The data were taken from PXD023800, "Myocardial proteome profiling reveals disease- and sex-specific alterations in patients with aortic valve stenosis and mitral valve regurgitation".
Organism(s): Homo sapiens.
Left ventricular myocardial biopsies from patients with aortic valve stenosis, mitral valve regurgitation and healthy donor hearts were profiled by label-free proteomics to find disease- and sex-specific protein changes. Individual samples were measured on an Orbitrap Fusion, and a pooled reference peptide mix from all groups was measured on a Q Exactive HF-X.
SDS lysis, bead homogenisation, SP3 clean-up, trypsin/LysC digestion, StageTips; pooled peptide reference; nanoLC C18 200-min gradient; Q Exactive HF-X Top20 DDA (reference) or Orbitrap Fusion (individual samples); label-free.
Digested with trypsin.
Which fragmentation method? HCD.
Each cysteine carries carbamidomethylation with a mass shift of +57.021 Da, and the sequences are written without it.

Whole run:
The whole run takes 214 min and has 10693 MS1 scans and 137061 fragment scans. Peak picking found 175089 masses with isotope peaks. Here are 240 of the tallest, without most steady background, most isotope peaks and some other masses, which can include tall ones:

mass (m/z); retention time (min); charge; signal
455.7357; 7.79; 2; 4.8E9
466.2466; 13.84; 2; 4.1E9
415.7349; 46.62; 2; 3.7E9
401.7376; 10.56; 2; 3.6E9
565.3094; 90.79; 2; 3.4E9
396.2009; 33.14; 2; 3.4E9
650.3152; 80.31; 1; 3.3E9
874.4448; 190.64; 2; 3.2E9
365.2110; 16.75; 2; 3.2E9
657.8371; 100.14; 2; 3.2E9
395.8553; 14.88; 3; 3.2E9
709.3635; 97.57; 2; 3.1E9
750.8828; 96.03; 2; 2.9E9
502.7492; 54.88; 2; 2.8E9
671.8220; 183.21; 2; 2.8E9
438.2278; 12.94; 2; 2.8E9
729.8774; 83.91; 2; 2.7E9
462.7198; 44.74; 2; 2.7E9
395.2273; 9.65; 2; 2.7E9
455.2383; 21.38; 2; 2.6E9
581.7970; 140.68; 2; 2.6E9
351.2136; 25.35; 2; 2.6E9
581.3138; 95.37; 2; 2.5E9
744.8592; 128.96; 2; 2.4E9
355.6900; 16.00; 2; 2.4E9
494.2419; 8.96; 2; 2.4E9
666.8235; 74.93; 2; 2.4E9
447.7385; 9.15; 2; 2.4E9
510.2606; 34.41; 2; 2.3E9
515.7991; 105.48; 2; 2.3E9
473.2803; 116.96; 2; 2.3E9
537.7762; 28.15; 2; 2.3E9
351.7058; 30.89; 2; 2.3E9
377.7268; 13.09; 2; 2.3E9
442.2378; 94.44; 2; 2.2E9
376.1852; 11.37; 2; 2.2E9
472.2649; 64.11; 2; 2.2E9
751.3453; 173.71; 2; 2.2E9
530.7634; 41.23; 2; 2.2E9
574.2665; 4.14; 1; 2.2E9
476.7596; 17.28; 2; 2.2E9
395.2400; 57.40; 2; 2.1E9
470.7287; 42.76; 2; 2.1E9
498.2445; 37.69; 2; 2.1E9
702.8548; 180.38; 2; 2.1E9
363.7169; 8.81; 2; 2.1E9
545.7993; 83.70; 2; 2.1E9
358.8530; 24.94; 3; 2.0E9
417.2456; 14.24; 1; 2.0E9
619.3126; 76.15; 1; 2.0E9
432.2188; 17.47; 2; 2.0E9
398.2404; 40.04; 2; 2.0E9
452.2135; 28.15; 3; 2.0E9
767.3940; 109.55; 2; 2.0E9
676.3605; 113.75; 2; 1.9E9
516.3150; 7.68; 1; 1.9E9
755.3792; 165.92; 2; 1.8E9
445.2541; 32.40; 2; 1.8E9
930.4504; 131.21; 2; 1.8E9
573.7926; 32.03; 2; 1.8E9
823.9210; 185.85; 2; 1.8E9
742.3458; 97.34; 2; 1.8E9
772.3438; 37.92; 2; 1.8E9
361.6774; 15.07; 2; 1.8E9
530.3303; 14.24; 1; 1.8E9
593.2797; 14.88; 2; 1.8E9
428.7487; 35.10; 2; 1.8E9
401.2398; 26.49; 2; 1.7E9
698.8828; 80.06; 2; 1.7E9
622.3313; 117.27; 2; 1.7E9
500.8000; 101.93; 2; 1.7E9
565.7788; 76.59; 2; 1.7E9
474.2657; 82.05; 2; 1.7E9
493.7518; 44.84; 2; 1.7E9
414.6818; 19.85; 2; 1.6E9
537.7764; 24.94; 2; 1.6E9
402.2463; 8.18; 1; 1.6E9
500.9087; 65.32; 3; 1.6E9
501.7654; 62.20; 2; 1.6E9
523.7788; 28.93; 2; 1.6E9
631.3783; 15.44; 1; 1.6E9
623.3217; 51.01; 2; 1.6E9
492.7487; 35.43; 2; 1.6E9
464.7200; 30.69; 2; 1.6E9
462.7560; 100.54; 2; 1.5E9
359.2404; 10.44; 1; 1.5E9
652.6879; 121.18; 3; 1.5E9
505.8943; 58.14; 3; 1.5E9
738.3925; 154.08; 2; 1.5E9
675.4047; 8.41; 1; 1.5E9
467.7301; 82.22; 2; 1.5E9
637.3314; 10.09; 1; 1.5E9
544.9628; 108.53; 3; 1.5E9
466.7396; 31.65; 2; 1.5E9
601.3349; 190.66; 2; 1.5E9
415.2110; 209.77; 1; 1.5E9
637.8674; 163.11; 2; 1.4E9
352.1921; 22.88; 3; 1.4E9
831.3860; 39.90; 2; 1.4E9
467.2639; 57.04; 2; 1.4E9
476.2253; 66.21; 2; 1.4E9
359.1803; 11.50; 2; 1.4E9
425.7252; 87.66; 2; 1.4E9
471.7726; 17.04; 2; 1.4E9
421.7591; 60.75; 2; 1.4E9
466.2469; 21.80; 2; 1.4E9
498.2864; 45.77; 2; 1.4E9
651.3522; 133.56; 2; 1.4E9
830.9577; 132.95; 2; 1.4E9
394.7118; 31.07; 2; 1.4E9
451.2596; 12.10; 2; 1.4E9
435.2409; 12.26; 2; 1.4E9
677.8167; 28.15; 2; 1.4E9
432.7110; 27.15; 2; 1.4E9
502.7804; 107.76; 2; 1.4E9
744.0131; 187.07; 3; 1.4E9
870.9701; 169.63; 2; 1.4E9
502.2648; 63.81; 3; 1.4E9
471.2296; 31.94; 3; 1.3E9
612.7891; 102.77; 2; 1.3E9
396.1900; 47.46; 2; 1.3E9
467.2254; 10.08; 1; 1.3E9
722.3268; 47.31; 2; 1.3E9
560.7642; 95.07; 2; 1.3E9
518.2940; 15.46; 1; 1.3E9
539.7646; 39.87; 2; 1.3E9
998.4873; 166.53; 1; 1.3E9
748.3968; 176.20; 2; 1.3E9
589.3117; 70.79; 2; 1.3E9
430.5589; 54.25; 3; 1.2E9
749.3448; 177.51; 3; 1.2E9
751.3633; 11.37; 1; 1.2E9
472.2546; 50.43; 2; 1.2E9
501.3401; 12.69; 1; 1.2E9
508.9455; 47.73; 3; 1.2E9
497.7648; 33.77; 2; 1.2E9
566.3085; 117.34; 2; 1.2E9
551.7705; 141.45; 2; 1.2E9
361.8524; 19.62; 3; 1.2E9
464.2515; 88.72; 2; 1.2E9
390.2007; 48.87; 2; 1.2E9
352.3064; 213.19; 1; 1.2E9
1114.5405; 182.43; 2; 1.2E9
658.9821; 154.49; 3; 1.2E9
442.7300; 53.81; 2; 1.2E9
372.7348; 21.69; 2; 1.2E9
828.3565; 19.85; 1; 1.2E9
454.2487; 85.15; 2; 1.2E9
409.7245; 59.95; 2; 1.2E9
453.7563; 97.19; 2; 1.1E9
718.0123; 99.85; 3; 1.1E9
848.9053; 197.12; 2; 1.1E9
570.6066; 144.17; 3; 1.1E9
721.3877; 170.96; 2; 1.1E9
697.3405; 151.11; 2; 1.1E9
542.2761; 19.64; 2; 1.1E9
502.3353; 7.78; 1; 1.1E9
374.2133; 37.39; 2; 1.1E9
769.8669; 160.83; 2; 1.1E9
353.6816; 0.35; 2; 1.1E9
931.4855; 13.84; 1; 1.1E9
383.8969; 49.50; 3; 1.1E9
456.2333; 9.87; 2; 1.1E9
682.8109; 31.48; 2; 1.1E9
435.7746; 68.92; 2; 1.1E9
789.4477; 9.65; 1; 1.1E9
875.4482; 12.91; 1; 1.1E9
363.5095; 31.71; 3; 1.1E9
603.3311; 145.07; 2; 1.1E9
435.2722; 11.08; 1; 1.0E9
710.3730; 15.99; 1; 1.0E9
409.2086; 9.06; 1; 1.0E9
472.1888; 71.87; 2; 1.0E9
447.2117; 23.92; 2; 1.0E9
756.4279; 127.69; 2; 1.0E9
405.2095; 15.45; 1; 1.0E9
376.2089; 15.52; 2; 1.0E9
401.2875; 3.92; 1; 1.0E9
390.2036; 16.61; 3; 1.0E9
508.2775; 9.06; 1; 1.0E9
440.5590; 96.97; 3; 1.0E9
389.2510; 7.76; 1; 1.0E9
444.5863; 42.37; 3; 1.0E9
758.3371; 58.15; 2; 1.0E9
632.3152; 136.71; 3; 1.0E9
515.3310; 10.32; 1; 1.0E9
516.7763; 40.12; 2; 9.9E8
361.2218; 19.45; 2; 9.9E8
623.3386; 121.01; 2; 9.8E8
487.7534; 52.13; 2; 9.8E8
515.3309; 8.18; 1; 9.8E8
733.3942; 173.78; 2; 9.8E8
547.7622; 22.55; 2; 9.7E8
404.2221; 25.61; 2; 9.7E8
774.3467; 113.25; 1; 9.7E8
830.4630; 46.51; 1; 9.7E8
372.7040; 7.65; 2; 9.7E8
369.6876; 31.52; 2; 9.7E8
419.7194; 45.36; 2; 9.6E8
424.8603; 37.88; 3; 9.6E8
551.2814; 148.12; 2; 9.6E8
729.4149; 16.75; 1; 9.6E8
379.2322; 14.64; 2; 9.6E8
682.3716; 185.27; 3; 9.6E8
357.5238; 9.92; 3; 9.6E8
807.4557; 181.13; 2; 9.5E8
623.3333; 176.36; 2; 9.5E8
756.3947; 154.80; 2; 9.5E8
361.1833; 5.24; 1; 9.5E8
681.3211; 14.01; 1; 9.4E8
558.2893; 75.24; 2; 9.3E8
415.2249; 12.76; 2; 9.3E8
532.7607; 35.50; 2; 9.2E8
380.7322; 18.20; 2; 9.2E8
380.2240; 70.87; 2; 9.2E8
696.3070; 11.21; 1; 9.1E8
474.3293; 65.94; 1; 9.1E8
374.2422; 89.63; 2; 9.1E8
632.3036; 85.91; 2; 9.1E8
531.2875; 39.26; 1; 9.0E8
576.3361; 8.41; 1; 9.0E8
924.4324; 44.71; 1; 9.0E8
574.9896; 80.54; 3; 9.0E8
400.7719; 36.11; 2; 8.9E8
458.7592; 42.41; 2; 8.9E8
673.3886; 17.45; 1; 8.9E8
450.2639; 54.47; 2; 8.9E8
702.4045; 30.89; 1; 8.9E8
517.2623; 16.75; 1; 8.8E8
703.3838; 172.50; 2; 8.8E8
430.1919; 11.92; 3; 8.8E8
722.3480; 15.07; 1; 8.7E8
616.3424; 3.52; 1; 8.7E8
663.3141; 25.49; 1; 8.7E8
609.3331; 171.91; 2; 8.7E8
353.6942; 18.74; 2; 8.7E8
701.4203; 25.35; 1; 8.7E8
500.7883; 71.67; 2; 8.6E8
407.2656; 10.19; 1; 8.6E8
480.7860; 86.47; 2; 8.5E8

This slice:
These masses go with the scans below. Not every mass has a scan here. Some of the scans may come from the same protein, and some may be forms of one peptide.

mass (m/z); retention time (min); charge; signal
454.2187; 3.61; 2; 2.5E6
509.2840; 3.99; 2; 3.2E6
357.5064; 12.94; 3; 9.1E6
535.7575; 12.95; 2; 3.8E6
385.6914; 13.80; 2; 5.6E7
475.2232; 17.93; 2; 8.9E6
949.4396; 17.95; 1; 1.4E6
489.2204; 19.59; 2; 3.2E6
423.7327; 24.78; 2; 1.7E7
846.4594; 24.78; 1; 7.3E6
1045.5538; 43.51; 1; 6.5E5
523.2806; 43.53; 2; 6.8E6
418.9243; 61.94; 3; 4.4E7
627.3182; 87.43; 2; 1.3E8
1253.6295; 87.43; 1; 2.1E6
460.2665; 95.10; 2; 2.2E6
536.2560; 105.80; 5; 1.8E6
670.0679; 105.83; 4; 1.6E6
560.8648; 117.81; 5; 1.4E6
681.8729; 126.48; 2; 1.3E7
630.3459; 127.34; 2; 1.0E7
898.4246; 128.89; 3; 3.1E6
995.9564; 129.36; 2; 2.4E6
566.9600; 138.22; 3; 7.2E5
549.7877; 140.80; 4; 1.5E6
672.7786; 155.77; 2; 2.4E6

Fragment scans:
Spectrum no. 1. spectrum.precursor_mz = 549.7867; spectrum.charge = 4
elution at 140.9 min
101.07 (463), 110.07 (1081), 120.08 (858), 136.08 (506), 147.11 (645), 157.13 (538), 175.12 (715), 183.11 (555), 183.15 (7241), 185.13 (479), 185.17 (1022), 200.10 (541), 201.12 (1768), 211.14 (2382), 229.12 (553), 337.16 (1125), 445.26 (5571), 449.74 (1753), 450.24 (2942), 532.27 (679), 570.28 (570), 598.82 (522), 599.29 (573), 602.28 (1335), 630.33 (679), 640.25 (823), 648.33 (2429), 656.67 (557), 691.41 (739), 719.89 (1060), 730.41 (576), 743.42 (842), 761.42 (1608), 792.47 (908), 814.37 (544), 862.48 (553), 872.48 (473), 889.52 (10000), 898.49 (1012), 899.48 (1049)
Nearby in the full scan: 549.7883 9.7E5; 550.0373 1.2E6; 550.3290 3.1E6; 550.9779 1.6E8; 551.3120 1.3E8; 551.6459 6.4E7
Fragment annotation: 110.07 (imm. H); 120.08 (imm. F); 175.12 (y1); 201.12 (a2); 229.12 (b2); 570.28 (y10-CH4SO++); 599.29 (y5); 602.28 (y10++); 656.67 (y17+++); 862.48 (b8-H2O)
Likeliest peptide: EVPRPLSTLPM(ox)FNVHTGER
Chance of being right: 0.60

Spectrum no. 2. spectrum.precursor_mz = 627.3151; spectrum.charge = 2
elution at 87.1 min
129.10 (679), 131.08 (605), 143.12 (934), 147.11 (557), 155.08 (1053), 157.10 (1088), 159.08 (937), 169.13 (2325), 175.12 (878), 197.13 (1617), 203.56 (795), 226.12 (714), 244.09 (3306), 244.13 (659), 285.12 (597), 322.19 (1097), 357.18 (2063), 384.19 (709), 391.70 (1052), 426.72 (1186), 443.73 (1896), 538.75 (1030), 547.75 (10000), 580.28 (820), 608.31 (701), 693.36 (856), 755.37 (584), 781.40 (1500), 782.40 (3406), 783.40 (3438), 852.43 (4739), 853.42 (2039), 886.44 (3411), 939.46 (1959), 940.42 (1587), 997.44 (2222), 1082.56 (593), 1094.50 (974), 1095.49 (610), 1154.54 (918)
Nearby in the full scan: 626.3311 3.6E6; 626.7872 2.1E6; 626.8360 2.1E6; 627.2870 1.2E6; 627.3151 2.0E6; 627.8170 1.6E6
Fragment annotation: 129.10 (a2); 147.11 (y1); 157.10 (b2); 226.12 (b3-H2O); 244.13 (b3); 384.19 (b5-H2O); 426.72 (y7++); 608.31 (y5); 755.37 (y6); 852.43 (y7); 939.46 (y8); 1154.54 (y11)
Likeliest peptide: VGSASPFSTCLK
Chance of being right: 0.99

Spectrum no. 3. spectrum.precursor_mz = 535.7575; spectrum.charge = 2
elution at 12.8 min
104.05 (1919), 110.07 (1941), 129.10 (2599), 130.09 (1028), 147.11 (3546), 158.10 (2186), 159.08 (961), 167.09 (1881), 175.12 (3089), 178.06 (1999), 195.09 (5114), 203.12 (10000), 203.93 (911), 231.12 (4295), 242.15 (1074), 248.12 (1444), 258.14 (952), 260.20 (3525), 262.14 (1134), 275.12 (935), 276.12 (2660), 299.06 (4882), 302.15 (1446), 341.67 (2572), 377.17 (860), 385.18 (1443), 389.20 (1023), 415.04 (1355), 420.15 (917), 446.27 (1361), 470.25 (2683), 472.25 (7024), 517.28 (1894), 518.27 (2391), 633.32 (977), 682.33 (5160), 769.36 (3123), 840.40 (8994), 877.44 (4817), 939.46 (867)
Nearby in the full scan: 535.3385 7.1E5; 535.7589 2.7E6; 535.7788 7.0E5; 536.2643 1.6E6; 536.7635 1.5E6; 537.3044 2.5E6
Fragment annotation: 104.05 (imm. M); 110.07 (imm. H); 159.08 (int AS); 175.12 (y1); 203.12 (a2); 231.12 (b2); 258.14 (int VAS); 302.15 (b3); 341.67 (y6++); 385.18 (y7++); 470.25 (y4); 682.33 (y6); 769.36 (y7); 840.40 (y8); 939.46 (y9)
Likeliest peptide: MVASPDSHAR
Chance of being right: 0.99

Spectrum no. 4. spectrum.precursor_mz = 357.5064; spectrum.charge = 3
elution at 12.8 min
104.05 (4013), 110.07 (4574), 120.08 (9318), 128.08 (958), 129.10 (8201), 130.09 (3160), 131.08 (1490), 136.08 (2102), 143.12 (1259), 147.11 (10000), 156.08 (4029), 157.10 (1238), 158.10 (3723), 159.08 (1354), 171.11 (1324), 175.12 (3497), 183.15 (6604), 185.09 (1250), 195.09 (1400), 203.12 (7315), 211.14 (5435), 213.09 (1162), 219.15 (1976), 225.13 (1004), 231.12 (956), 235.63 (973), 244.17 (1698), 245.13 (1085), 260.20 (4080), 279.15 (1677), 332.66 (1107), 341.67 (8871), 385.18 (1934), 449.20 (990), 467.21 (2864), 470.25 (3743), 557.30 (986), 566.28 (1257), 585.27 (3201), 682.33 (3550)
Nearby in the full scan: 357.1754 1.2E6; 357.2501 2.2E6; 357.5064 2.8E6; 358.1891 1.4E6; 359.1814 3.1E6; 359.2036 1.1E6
Same neutral mass as scan 3, in a different charge state and at about the same time. The peaks in common include that scan's b2, y1, y4, y6, y6++ and y7++.
Fragment annotation: 104.05 (imm. M); 110.07 (imm. H); 175.12 (y1); 203.12 (a2); 231.12 (b2); 235.63 (y4++); 332.66 (y6-H2O++); 341.67 (y6++); 385.18 (y7++); 470.25 (y4); 585.27 (y5); 682.33 (y6)
Likeliest peptide: MVASPDSHAR
Chance of being right: 0.99

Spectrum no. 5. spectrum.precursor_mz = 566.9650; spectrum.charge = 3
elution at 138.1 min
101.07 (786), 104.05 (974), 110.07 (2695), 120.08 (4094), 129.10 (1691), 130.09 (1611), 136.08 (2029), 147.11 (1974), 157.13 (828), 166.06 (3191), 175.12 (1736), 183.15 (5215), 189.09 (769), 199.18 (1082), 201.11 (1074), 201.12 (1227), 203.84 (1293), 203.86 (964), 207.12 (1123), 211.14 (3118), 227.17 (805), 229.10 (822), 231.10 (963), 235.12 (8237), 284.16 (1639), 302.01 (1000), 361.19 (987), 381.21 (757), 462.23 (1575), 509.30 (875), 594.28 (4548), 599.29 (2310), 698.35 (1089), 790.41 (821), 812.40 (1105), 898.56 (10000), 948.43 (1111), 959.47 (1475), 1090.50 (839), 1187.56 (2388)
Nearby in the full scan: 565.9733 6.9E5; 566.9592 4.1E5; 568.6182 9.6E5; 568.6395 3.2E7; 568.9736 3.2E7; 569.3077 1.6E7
Fragment annotation: 104.05 (imm. M); 110.07 (imm. H); 120.08 (imm. F); 175.12 (y1); 183.15 (a2); 189.09 (int ST); 201.11 (int PM-CO); 201.12 (int LS); 211.14 (b2); 229.10 (int PM); 361.19 (y3); 381.21 (b4-H2O); 462.23 (y4); 594.28 (y10++); 599.29 (y5); 698.35 (y6); 812.40 (y7); 959.47 (y8); 1090.50 (y9); 1187.56 (y10)
Likeliest peptide: PLSTLPMFNVHTGER
Chance of being right: 0.90

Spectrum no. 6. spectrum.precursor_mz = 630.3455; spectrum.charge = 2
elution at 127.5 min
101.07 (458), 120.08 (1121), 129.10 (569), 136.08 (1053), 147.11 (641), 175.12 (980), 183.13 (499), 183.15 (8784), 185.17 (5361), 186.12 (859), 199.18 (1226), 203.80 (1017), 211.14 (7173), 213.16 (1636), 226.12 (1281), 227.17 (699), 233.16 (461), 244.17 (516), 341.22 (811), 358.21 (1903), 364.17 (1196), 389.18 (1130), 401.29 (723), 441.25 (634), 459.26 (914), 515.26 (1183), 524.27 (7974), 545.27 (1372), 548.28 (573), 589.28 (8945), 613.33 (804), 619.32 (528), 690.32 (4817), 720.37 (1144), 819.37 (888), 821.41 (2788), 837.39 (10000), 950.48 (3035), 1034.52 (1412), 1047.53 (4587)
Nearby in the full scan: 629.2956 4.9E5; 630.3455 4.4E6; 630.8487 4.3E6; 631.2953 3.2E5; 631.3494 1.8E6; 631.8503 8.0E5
Fragment annotation: 101.07 (imm. Q); 120.08 (imm. F); 129.10 (y1-H2O); 147.11 (y1); 183.15 (int IP-CO); 185.17 (a2); 186.12 (y2-H2O); 211.14 (int IP); 213.16 (b2); 226.12 (int PQ); 358.21 (int PLF); 364.17 (y3); 459.26 (int PLFT); 515.26 (y9-H2O++); 524.27 (y9++); 589.28 (y5); 690.32 (y6); 837.39 (y7); 950.48 (y8); 1047.53 (y9)
Likeliest peptide: VIPLFTPQCGK
Chance of being right: 0.99

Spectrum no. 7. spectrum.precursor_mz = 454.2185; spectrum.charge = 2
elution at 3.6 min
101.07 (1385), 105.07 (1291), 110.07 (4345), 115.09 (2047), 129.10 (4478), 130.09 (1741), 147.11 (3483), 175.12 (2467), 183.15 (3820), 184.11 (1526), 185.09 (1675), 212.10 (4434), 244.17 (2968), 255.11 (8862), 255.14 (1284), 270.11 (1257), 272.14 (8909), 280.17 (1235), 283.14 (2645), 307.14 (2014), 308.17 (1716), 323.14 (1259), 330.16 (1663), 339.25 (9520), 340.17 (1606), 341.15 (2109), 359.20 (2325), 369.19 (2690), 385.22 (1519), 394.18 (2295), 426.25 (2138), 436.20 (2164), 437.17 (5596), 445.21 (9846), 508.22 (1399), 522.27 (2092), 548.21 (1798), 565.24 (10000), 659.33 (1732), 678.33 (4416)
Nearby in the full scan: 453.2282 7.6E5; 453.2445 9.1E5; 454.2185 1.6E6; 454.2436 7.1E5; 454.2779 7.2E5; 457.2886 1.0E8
Fragment annotation: 101.07 (a1); 129.10 (y1-H2O); 130.09 (y1-NH3); 147.11 (y1); 212.10 (b2-H2O); 307.14 (y2); 394.18 (y3); 445.21 (precursor-H2O++); 508.22 (y4); 548.21 (y5-NH3); 565.24 (y5); 678.33 (y6)
Likeliest peptide: QTIGNSCK
Chance of being right: 0.99

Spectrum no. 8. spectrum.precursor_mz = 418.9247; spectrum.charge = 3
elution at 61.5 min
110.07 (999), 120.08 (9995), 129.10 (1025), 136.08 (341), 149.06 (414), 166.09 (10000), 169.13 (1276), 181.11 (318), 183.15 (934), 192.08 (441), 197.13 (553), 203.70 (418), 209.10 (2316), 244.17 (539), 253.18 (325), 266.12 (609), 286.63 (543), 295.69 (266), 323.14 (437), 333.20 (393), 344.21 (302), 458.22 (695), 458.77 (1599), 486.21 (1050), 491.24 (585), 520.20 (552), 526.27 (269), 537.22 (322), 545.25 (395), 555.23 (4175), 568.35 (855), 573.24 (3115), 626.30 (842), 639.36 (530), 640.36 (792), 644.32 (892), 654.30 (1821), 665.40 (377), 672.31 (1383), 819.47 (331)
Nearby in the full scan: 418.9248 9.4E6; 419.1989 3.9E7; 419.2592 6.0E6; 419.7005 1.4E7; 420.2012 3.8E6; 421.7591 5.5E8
Fragment annotation: 129.10 (y1-H2O); 183.15 (a2); 244.17 (y2); 295.69 (b6++); 333.20 (y6++); 344.21 (b7++); 458.77 (y9++); 568.35 (y5); 665.40 (y6); 819.47 (y8)
Likeliest peptide: PIKPPGPPINPK
Chance of being right: 0.55

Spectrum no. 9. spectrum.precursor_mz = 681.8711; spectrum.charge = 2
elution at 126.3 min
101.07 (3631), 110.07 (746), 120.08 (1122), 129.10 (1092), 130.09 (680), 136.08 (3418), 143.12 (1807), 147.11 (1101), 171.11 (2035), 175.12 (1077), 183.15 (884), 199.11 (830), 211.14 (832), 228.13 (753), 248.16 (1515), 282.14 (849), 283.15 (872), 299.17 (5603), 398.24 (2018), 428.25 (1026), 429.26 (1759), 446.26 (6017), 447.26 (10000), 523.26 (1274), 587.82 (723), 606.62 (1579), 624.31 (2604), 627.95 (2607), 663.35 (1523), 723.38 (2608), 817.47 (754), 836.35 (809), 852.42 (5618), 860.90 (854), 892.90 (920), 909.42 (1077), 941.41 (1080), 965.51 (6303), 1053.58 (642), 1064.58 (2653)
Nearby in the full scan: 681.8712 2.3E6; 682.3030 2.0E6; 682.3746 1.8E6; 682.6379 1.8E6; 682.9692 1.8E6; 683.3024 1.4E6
Fragment annotation: 101.07 (imm. Q); 136.08 (imm. Y); 143.12 (a2); 171.11 (b2); 175.12 (y1); 228.13 (int QV); 282.14 (b3-NH3); 299.17 (b3); 398.24 (b4); 523.26 (y4); 587.82 (y10-H2O++); 624.31 (y5); 723.38 (y6); 852.42 (y7); 965.51 (y8); 1064.58 (y9)
Likeliest peptide: GLQVIEVTAYNR
Chance of being right: 0.99

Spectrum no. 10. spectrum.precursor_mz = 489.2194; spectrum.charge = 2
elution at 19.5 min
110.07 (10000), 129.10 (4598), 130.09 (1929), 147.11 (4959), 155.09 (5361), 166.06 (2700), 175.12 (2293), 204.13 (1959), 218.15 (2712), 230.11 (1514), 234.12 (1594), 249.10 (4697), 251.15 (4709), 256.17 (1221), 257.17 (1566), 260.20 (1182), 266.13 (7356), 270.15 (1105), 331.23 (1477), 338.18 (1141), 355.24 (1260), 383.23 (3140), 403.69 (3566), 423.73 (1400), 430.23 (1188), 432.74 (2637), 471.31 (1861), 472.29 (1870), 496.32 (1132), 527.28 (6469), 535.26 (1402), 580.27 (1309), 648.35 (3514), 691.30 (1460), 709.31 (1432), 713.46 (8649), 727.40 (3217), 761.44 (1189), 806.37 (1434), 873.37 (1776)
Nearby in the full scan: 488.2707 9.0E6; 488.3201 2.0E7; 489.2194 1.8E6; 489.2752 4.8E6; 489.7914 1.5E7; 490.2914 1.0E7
Fragment annotation: 129.10 (y1-H2O); 130.09 (y1-NH3); 147.11 (y1); 403.69 (y6++); 580.27 (y4); 691.30 (y5-H2O); 709.31 (y5); 806.37 (y6)
Likeliest peptide: NGPEQW(diox)SK
Chance of being right: 0.40

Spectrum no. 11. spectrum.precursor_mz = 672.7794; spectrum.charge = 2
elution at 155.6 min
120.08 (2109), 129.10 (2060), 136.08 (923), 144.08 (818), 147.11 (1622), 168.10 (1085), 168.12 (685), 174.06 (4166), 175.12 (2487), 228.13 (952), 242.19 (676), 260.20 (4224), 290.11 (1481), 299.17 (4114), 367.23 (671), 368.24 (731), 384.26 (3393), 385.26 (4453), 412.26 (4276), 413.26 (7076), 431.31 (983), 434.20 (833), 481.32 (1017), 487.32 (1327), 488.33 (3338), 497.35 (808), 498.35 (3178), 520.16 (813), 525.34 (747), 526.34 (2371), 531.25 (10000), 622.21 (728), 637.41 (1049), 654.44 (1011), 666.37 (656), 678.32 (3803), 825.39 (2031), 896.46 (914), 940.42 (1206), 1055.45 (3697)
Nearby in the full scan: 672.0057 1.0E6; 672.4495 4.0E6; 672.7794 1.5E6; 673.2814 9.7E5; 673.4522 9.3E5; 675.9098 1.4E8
Fragment annotation: 120.08 (imm. F); 175.12 (y1); 290.11 (b2); 434.20 (y4); 520.16 (b4); 531.25 (y5); 678.32 (y6); 825.39 (y7); 940.42 (y8); 1055.45 (y9)
Likeliest peptide: AW(diox)DDFFPGSDR
Chance of being right: 0.90

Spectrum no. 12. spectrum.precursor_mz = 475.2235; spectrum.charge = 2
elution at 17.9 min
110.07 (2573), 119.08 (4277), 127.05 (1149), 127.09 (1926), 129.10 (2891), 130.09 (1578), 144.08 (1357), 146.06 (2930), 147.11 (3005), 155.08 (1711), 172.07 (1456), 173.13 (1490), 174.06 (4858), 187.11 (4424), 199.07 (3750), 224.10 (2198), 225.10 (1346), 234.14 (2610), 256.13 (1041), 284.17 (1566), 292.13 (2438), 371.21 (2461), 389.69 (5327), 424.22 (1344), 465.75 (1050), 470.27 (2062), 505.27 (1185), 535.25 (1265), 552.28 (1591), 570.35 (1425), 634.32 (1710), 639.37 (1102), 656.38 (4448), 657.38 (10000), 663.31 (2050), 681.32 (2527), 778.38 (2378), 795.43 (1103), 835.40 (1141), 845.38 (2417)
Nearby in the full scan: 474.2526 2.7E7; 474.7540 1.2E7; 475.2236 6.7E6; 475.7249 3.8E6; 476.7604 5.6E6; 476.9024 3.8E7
Fragment annotation: 129.10 (y1-H2O); 130.09 (y1-NH3); 144.08 (a2); 147.11 (y1); 172.07 (b2); 234.14 (y2); 389.69 (y6++); 424.22 (y3); 535.25 (y4-NH3); 552.28 (y4); 663.31 (y5-H2O); 681.32 (y5); 778.38 (y6); 835.40 (y7)
Likeliest peptide: NGPEQW(kyn)SK
Chance of being right: 0.90

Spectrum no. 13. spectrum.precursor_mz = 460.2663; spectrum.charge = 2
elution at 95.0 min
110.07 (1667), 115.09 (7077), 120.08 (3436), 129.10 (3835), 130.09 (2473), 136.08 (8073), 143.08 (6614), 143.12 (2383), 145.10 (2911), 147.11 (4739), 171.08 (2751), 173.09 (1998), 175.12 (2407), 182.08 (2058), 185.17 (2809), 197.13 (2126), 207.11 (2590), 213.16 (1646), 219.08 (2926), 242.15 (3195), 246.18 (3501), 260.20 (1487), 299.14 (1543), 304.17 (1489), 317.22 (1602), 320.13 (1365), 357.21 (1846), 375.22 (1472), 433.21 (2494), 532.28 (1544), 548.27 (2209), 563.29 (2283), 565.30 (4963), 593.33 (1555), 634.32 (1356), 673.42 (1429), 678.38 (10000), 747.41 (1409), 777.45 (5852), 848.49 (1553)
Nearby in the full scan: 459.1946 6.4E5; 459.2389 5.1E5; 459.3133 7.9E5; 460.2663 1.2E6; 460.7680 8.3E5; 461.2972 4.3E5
Fragment annotation: 115.09 (a2); 129.10 (y1-H2O); 130.09 (y1-NH3); 143.08 (b2); 147.11 (y1); 185.17 (int VL-CO); 213.16 (int VL); 242.15 (b3); 246.18 (y2); 304.17 (int LW(kyn)); 320.13 (int W(kyn)E); 357.21 (y3-H2O); 375.22 (y3); 433.21 (int LW(kyn)E); 532.28 (int VLW(kyn)E); 548.27 (y4-NH3); 565.30 (y4); 678.38 (y5); 777.45 (y6); 848.49 (y7)
Likeliest peptide: AAVLW(kyn)EVK
Chance of being right: 0.90

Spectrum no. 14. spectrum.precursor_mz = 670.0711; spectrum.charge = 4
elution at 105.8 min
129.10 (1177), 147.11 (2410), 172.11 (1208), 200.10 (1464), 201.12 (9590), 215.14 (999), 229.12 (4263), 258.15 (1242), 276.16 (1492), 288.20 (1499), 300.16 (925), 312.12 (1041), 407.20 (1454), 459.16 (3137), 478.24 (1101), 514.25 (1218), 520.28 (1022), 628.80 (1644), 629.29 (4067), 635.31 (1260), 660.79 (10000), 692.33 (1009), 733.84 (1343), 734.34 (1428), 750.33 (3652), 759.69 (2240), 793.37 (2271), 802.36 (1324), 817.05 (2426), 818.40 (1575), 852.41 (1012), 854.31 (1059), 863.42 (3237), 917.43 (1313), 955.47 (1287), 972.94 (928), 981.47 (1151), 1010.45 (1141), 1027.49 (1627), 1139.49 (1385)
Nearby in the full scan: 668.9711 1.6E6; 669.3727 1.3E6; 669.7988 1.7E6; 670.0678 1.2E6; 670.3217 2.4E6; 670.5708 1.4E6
Fragment annotation: 201.12 (a2); 215.14 (int TI); 229.12 (b2); 288.20 (y2); 300.16 (b3); 478.24 (y8++); 692.33 (y17+++); 733.84 (y12++); 734.34 (y12++ M+1); 759.69 (y19+++); 793.37 (y20+++); 817.05 (y21+++); 818.40 (y7); 917.43 (y15++); 955.47 (y8); 972.94 (y16-NH3++); 981.47 (y16++)
Likeliest peptide: DLATSDIQMVHHCTIHGNTEELR
Chance of being right: 0.99
Looks chimeric with: QAEM(ox)LDDLMEK, 2+, precursor 669.80. Ions: 147.11 (y1); 200.10 (b2); 276.16 (y2); 407.20 (y3); 520.28 (y4); 635.31 (y5); 750.33 (y6); 863.42 (y7); 1010.45 (y8); 1139.49 (y9)

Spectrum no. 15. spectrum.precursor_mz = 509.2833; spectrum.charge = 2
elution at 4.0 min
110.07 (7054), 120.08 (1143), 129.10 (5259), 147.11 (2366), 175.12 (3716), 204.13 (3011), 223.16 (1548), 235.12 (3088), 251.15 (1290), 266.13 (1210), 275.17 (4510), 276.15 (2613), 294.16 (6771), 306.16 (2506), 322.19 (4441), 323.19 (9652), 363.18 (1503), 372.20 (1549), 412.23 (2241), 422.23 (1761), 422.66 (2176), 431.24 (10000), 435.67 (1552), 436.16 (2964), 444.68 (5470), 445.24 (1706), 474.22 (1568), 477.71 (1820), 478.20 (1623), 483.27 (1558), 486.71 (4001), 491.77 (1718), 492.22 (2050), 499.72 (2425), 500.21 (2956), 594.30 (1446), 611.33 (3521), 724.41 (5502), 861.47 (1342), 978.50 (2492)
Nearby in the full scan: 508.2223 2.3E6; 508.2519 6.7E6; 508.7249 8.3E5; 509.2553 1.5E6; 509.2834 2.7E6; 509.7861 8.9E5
Fragment annotation: 110.07 (imm. H); 129.10 (a2); 147.11 (y1); 204.13 (y2); 223.16 (int HI-CO); 251.15 (int HI); 266.13 (int HAG); 275.17 (y3); 276.15 (b3-H2O); 294.16 (b3); 306.16 (y6++); 372.20 (b7++); 412.23 (y4); 431.24 (y8++); 483.27 (y5); 594.30 (y6-NH3); 611.33 (y6); 724.41 (y7); 861.47 (y8)
Likeliest peptide: GVHIQAHAGK
Chance of being right: 0.99

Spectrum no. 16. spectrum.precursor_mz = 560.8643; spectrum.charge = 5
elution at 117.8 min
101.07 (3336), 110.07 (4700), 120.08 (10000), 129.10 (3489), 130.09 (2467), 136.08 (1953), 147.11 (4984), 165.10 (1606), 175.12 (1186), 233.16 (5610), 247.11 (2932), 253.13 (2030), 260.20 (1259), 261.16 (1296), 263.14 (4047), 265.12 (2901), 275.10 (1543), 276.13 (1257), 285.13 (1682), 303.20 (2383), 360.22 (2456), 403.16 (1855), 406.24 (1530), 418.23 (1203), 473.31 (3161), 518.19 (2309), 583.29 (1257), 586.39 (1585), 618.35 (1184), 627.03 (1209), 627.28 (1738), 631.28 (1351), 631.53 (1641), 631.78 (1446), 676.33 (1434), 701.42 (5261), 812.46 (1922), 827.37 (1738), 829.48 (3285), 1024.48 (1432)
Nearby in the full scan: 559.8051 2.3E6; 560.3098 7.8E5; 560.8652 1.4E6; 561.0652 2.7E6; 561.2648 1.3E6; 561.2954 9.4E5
Fragment annotation: 101.07 (imm. Q); 110.07 (imm. H); 120.08 (imm. F); 129.10 (y1-H2O); 130.09 (y1-NH3); 147.11 (y1); 233.16 (a2); 261.16 (b2); 303.20 (y3); 418.23 (y4); 583.29 (y11++); 618.35 (y6); 827.37 (y16++)
Likeliest peptide: LFQFHFHW(kyn)GSTNEHGSEHTVDGVK
Chance of being right: 0.35

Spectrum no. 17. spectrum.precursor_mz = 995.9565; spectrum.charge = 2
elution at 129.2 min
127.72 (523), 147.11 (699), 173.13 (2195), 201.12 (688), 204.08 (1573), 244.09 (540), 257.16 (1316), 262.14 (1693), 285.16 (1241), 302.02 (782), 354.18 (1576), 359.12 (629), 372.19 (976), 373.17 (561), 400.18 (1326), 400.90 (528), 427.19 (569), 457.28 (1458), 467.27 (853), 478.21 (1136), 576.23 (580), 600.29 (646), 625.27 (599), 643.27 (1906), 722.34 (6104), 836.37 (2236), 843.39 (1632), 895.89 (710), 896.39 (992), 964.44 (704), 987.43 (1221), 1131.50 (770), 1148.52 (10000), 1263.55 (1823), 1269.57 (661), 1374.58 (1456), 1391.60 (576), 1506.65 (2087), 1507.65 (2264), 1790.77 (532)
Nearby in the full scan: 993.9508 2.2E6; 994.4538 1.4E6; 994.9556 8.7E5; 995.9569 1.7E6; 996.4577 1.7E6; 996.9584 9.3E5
Fragment annotation: 147.11 (y1); 173.13 (a2); 201.12 (b2); 244.09 (int DQ); 262.14 (y2); 285.16 (int IGGG); 354.18 (b5-H2O); 359.12 (int DQD); 372.19 (b5); 373.17 (y3-H2O); 427.19 (int PSQN); 467.27 (b6-H2O); 478.21 (y4); 576.23 (int PFSED); 600.29 (b7); 722.34 (y6); 836.37 (y7); 843.39 (b9); 895.89 (y17++); 896.39 (y17++ M+1); 964.44 (y8); 987.43 (precursor-NH3++); 1131.50 (y10-NH3); 1148.52 (y10); 1263.55 (y11); 1269.57 (b13); 1374.58 (y12-NH3); 1391.60 (y12); 1506.65 (y13); 1507.65 (y13 M+1); 1790.77 (y17)
Likeliest peptide: SIGGGIDQDPSQNPFSEDK
Chance of being right: 0.99

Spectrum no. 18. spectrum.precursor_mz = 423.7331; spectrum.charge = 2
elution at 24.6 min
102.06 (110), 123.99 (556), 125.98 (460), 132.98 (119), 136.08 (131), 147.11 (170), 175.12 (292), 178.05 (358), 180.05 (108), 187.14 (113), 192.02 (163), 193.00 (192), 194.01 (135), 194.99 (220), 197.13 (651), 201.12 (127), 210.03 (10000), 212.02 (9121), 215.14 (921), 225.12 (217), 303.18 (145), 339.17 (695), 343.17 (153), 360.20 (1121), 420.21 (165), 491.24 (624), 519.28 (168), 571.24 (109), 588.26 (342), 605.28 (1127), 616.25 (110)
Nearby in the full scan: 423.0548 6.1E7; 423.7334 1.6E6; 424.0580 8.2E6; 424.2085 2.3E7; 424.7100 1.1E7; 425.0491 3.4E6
Fragment annotation: 102.06 (a1); 147.11 (y1); 201.12 (a2); 420.21 (y4); 519.28 (y5)
Likeliest peptide: EVVVGTDK
Chance of being right: 0.90

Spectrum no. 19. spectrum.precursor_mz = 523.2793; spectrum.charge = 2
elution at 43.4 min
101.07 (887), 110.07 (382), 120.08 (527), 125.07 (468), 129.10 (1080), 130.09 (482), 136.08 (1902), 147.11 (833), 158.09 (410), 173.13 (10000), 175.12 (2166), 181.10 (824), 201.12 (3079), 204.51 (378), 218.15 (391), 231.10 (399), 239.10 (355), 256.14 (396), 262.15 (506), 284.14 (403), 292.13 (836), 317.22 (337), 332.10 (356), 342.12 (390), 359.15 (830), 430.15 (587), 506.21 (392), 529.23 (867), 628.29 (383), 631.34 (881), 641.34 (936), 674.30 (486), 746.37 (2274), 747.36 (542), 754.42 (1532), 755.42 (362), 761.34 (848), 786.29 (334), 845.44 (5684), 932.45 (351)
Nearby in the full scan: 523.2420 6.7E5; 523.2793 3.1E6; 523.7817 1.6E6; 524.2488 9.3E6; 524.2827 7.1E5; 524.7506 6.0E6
Fragment annotation: 129.10 (y1-H2O); 130.09 (y1-NH3); 147.11 (y1); 173.13 (a2); 201.12 (b2); 218.15 (y2); 317.22 (y3); 631.34 (y6); 746.37 (y7); 845.44 (y8)
Likeliest peptide: TVVDENAVAK
Chance of being right: 0.99

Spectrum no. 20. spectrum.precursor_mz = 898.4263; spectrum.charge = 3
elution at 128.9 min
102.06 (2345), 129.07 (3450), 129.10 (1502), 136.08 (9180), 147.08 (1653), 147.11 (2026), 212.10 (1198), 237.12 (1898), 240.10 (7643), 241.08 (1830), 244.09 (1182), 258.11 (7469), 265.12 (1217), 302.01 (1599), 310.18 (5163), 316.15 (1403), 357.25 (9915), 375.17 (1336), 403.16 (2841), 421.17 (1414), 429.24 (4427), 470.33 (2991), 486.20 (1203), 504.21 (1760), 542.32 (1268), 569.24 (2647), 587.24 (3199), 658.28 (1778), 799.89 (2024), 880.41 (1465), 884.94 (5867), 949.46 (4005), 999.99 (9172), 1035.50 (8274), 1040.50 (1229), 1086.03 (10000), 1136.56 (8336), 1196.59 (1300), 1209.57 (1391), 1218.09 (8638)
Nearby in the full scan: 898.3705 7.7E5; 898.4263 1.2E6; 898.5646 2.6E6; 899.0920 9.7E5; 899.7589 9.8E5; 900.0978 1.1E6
Fragment annotation: 102.06 (a1); 129.10 (y1-H2O); 136.08 (imm. Y); 147.08 (y2-NH3++); 147.11 (y1); 237.12 (int YT-CO); 240.10 (b2-H2O); 241.08 (b2-NH3); 244.09 (int EN); 258.11 (b2); 265.12 (int YT); 310.18 (y2); 403.16 (b3-H2O); 421.17 (b3); 504.21 (b4-H2O); 799.89 (y12++); 884.94 (y14++); 949.46 (y15++); 999.99 (y16++); 1035.50 (y17++); 1040.50 (y8); 1086.03 (y18++); 1136.56 (y19++); 1196.59 (y9); 1209.57 (y20-NH3++); 1218.09 (y20++)
Likeliest peptide: EQYTTATEGICIERPENQYVYK at M+1
Chance of being right: 0.99

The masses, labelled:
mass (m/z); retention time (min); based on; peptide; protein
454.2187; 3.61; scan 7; QTIGNSCK; EIF5
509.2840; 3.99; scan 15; GVHIQAHAGK; SGCG
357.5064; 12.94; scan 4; MVASPDSHAR; SGCA
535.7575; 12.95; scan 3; MVASPDSHAR; SGCA
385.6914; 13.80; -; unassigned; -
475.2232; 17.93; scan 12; NGPEQW(kyn)SK; CA1
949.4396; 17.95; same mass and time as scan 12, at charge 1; NGPEQW(kyn)SK; CA1
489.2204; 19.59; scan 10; NGPEQW(diox)SK (only a guess); CA1, if the peptide is right
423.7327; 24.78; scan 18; EVVVGTDK; SGCG
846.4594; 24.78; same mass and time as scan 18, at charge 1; EVVVGTDK; SGCG
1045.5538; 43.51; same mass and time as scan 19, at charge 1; TVVDENAVAK; ADH1B (or a close relative)
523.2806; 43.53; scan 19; TVVDENAVAK; ADH1B (or a close relative)
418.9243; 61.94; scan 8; PIKPPGPPINPK (uncertain); TTN, if the peptide is right
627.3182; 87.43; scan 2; VGSASPFSTCLK; SGCA
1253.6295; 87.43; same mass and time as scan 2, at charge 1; VGSASPFSTCLK; SGCA
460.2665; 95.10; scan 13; AAVLW(kyn)EVK; ADH1B
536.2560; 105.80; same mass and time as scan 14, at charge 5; DLATSDIQMVHHCTIHGNTEELR; SGCA
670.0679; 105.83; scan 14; DLATSDIQMVHHCTIHGNTEELR; SGCA
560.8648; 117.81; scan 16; LFQFHFHW(kyn)GSTNEHGSEHTVDGVK (only a guess); CA1, if the peptide is right
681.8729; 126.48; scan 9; GLQVIEVTAYNR; SGCA
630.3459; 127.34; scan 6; VIPLFTPQCGK; ADH1B (or a close relative)
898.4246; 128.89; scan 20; EQYTTATEGICIERPENQYVYK at M+1; SGCG
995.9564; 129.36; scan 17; SIGGGIDQDPSQNPFSEDK; TAX1BP3
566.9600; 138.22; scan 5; PLSTLPMFNVHTGER; SGCA
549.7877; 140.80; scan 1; EVPRPLSTLPM(ox)FNVHTGER (uncertain); SGCA, if the peptide is right
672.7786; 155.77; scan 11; AW(diox)DDFFPGSDR; ARL6IP5

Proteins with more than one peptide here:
- Scans 2, 3, 4, 5, 9 and 14: 5 peptides of Alpha-sarcoglycan (SGCA, Q16586). These scans cover residues 99-110, 200-221, 323-345 and 356-370 of its 387 residues. Scan 1 may belong here too.
- Scans 6, 13 and 19: 3 peptides of All-trans-retinol dehydrogenase [NAD(+)] ADH1B (ADH1B, P00325). These scans cover residues 12-19, 90-100 and 151-160 of its 375 residues. 2 of the peptides could also come from a close relative.
- Scans 15, 18 and 20: 3 peptides of Gamma-sarcoglycan (SGCG, Q13326). These scans cover residues 4-25, 157-164 and 208-217 of its 291 residues.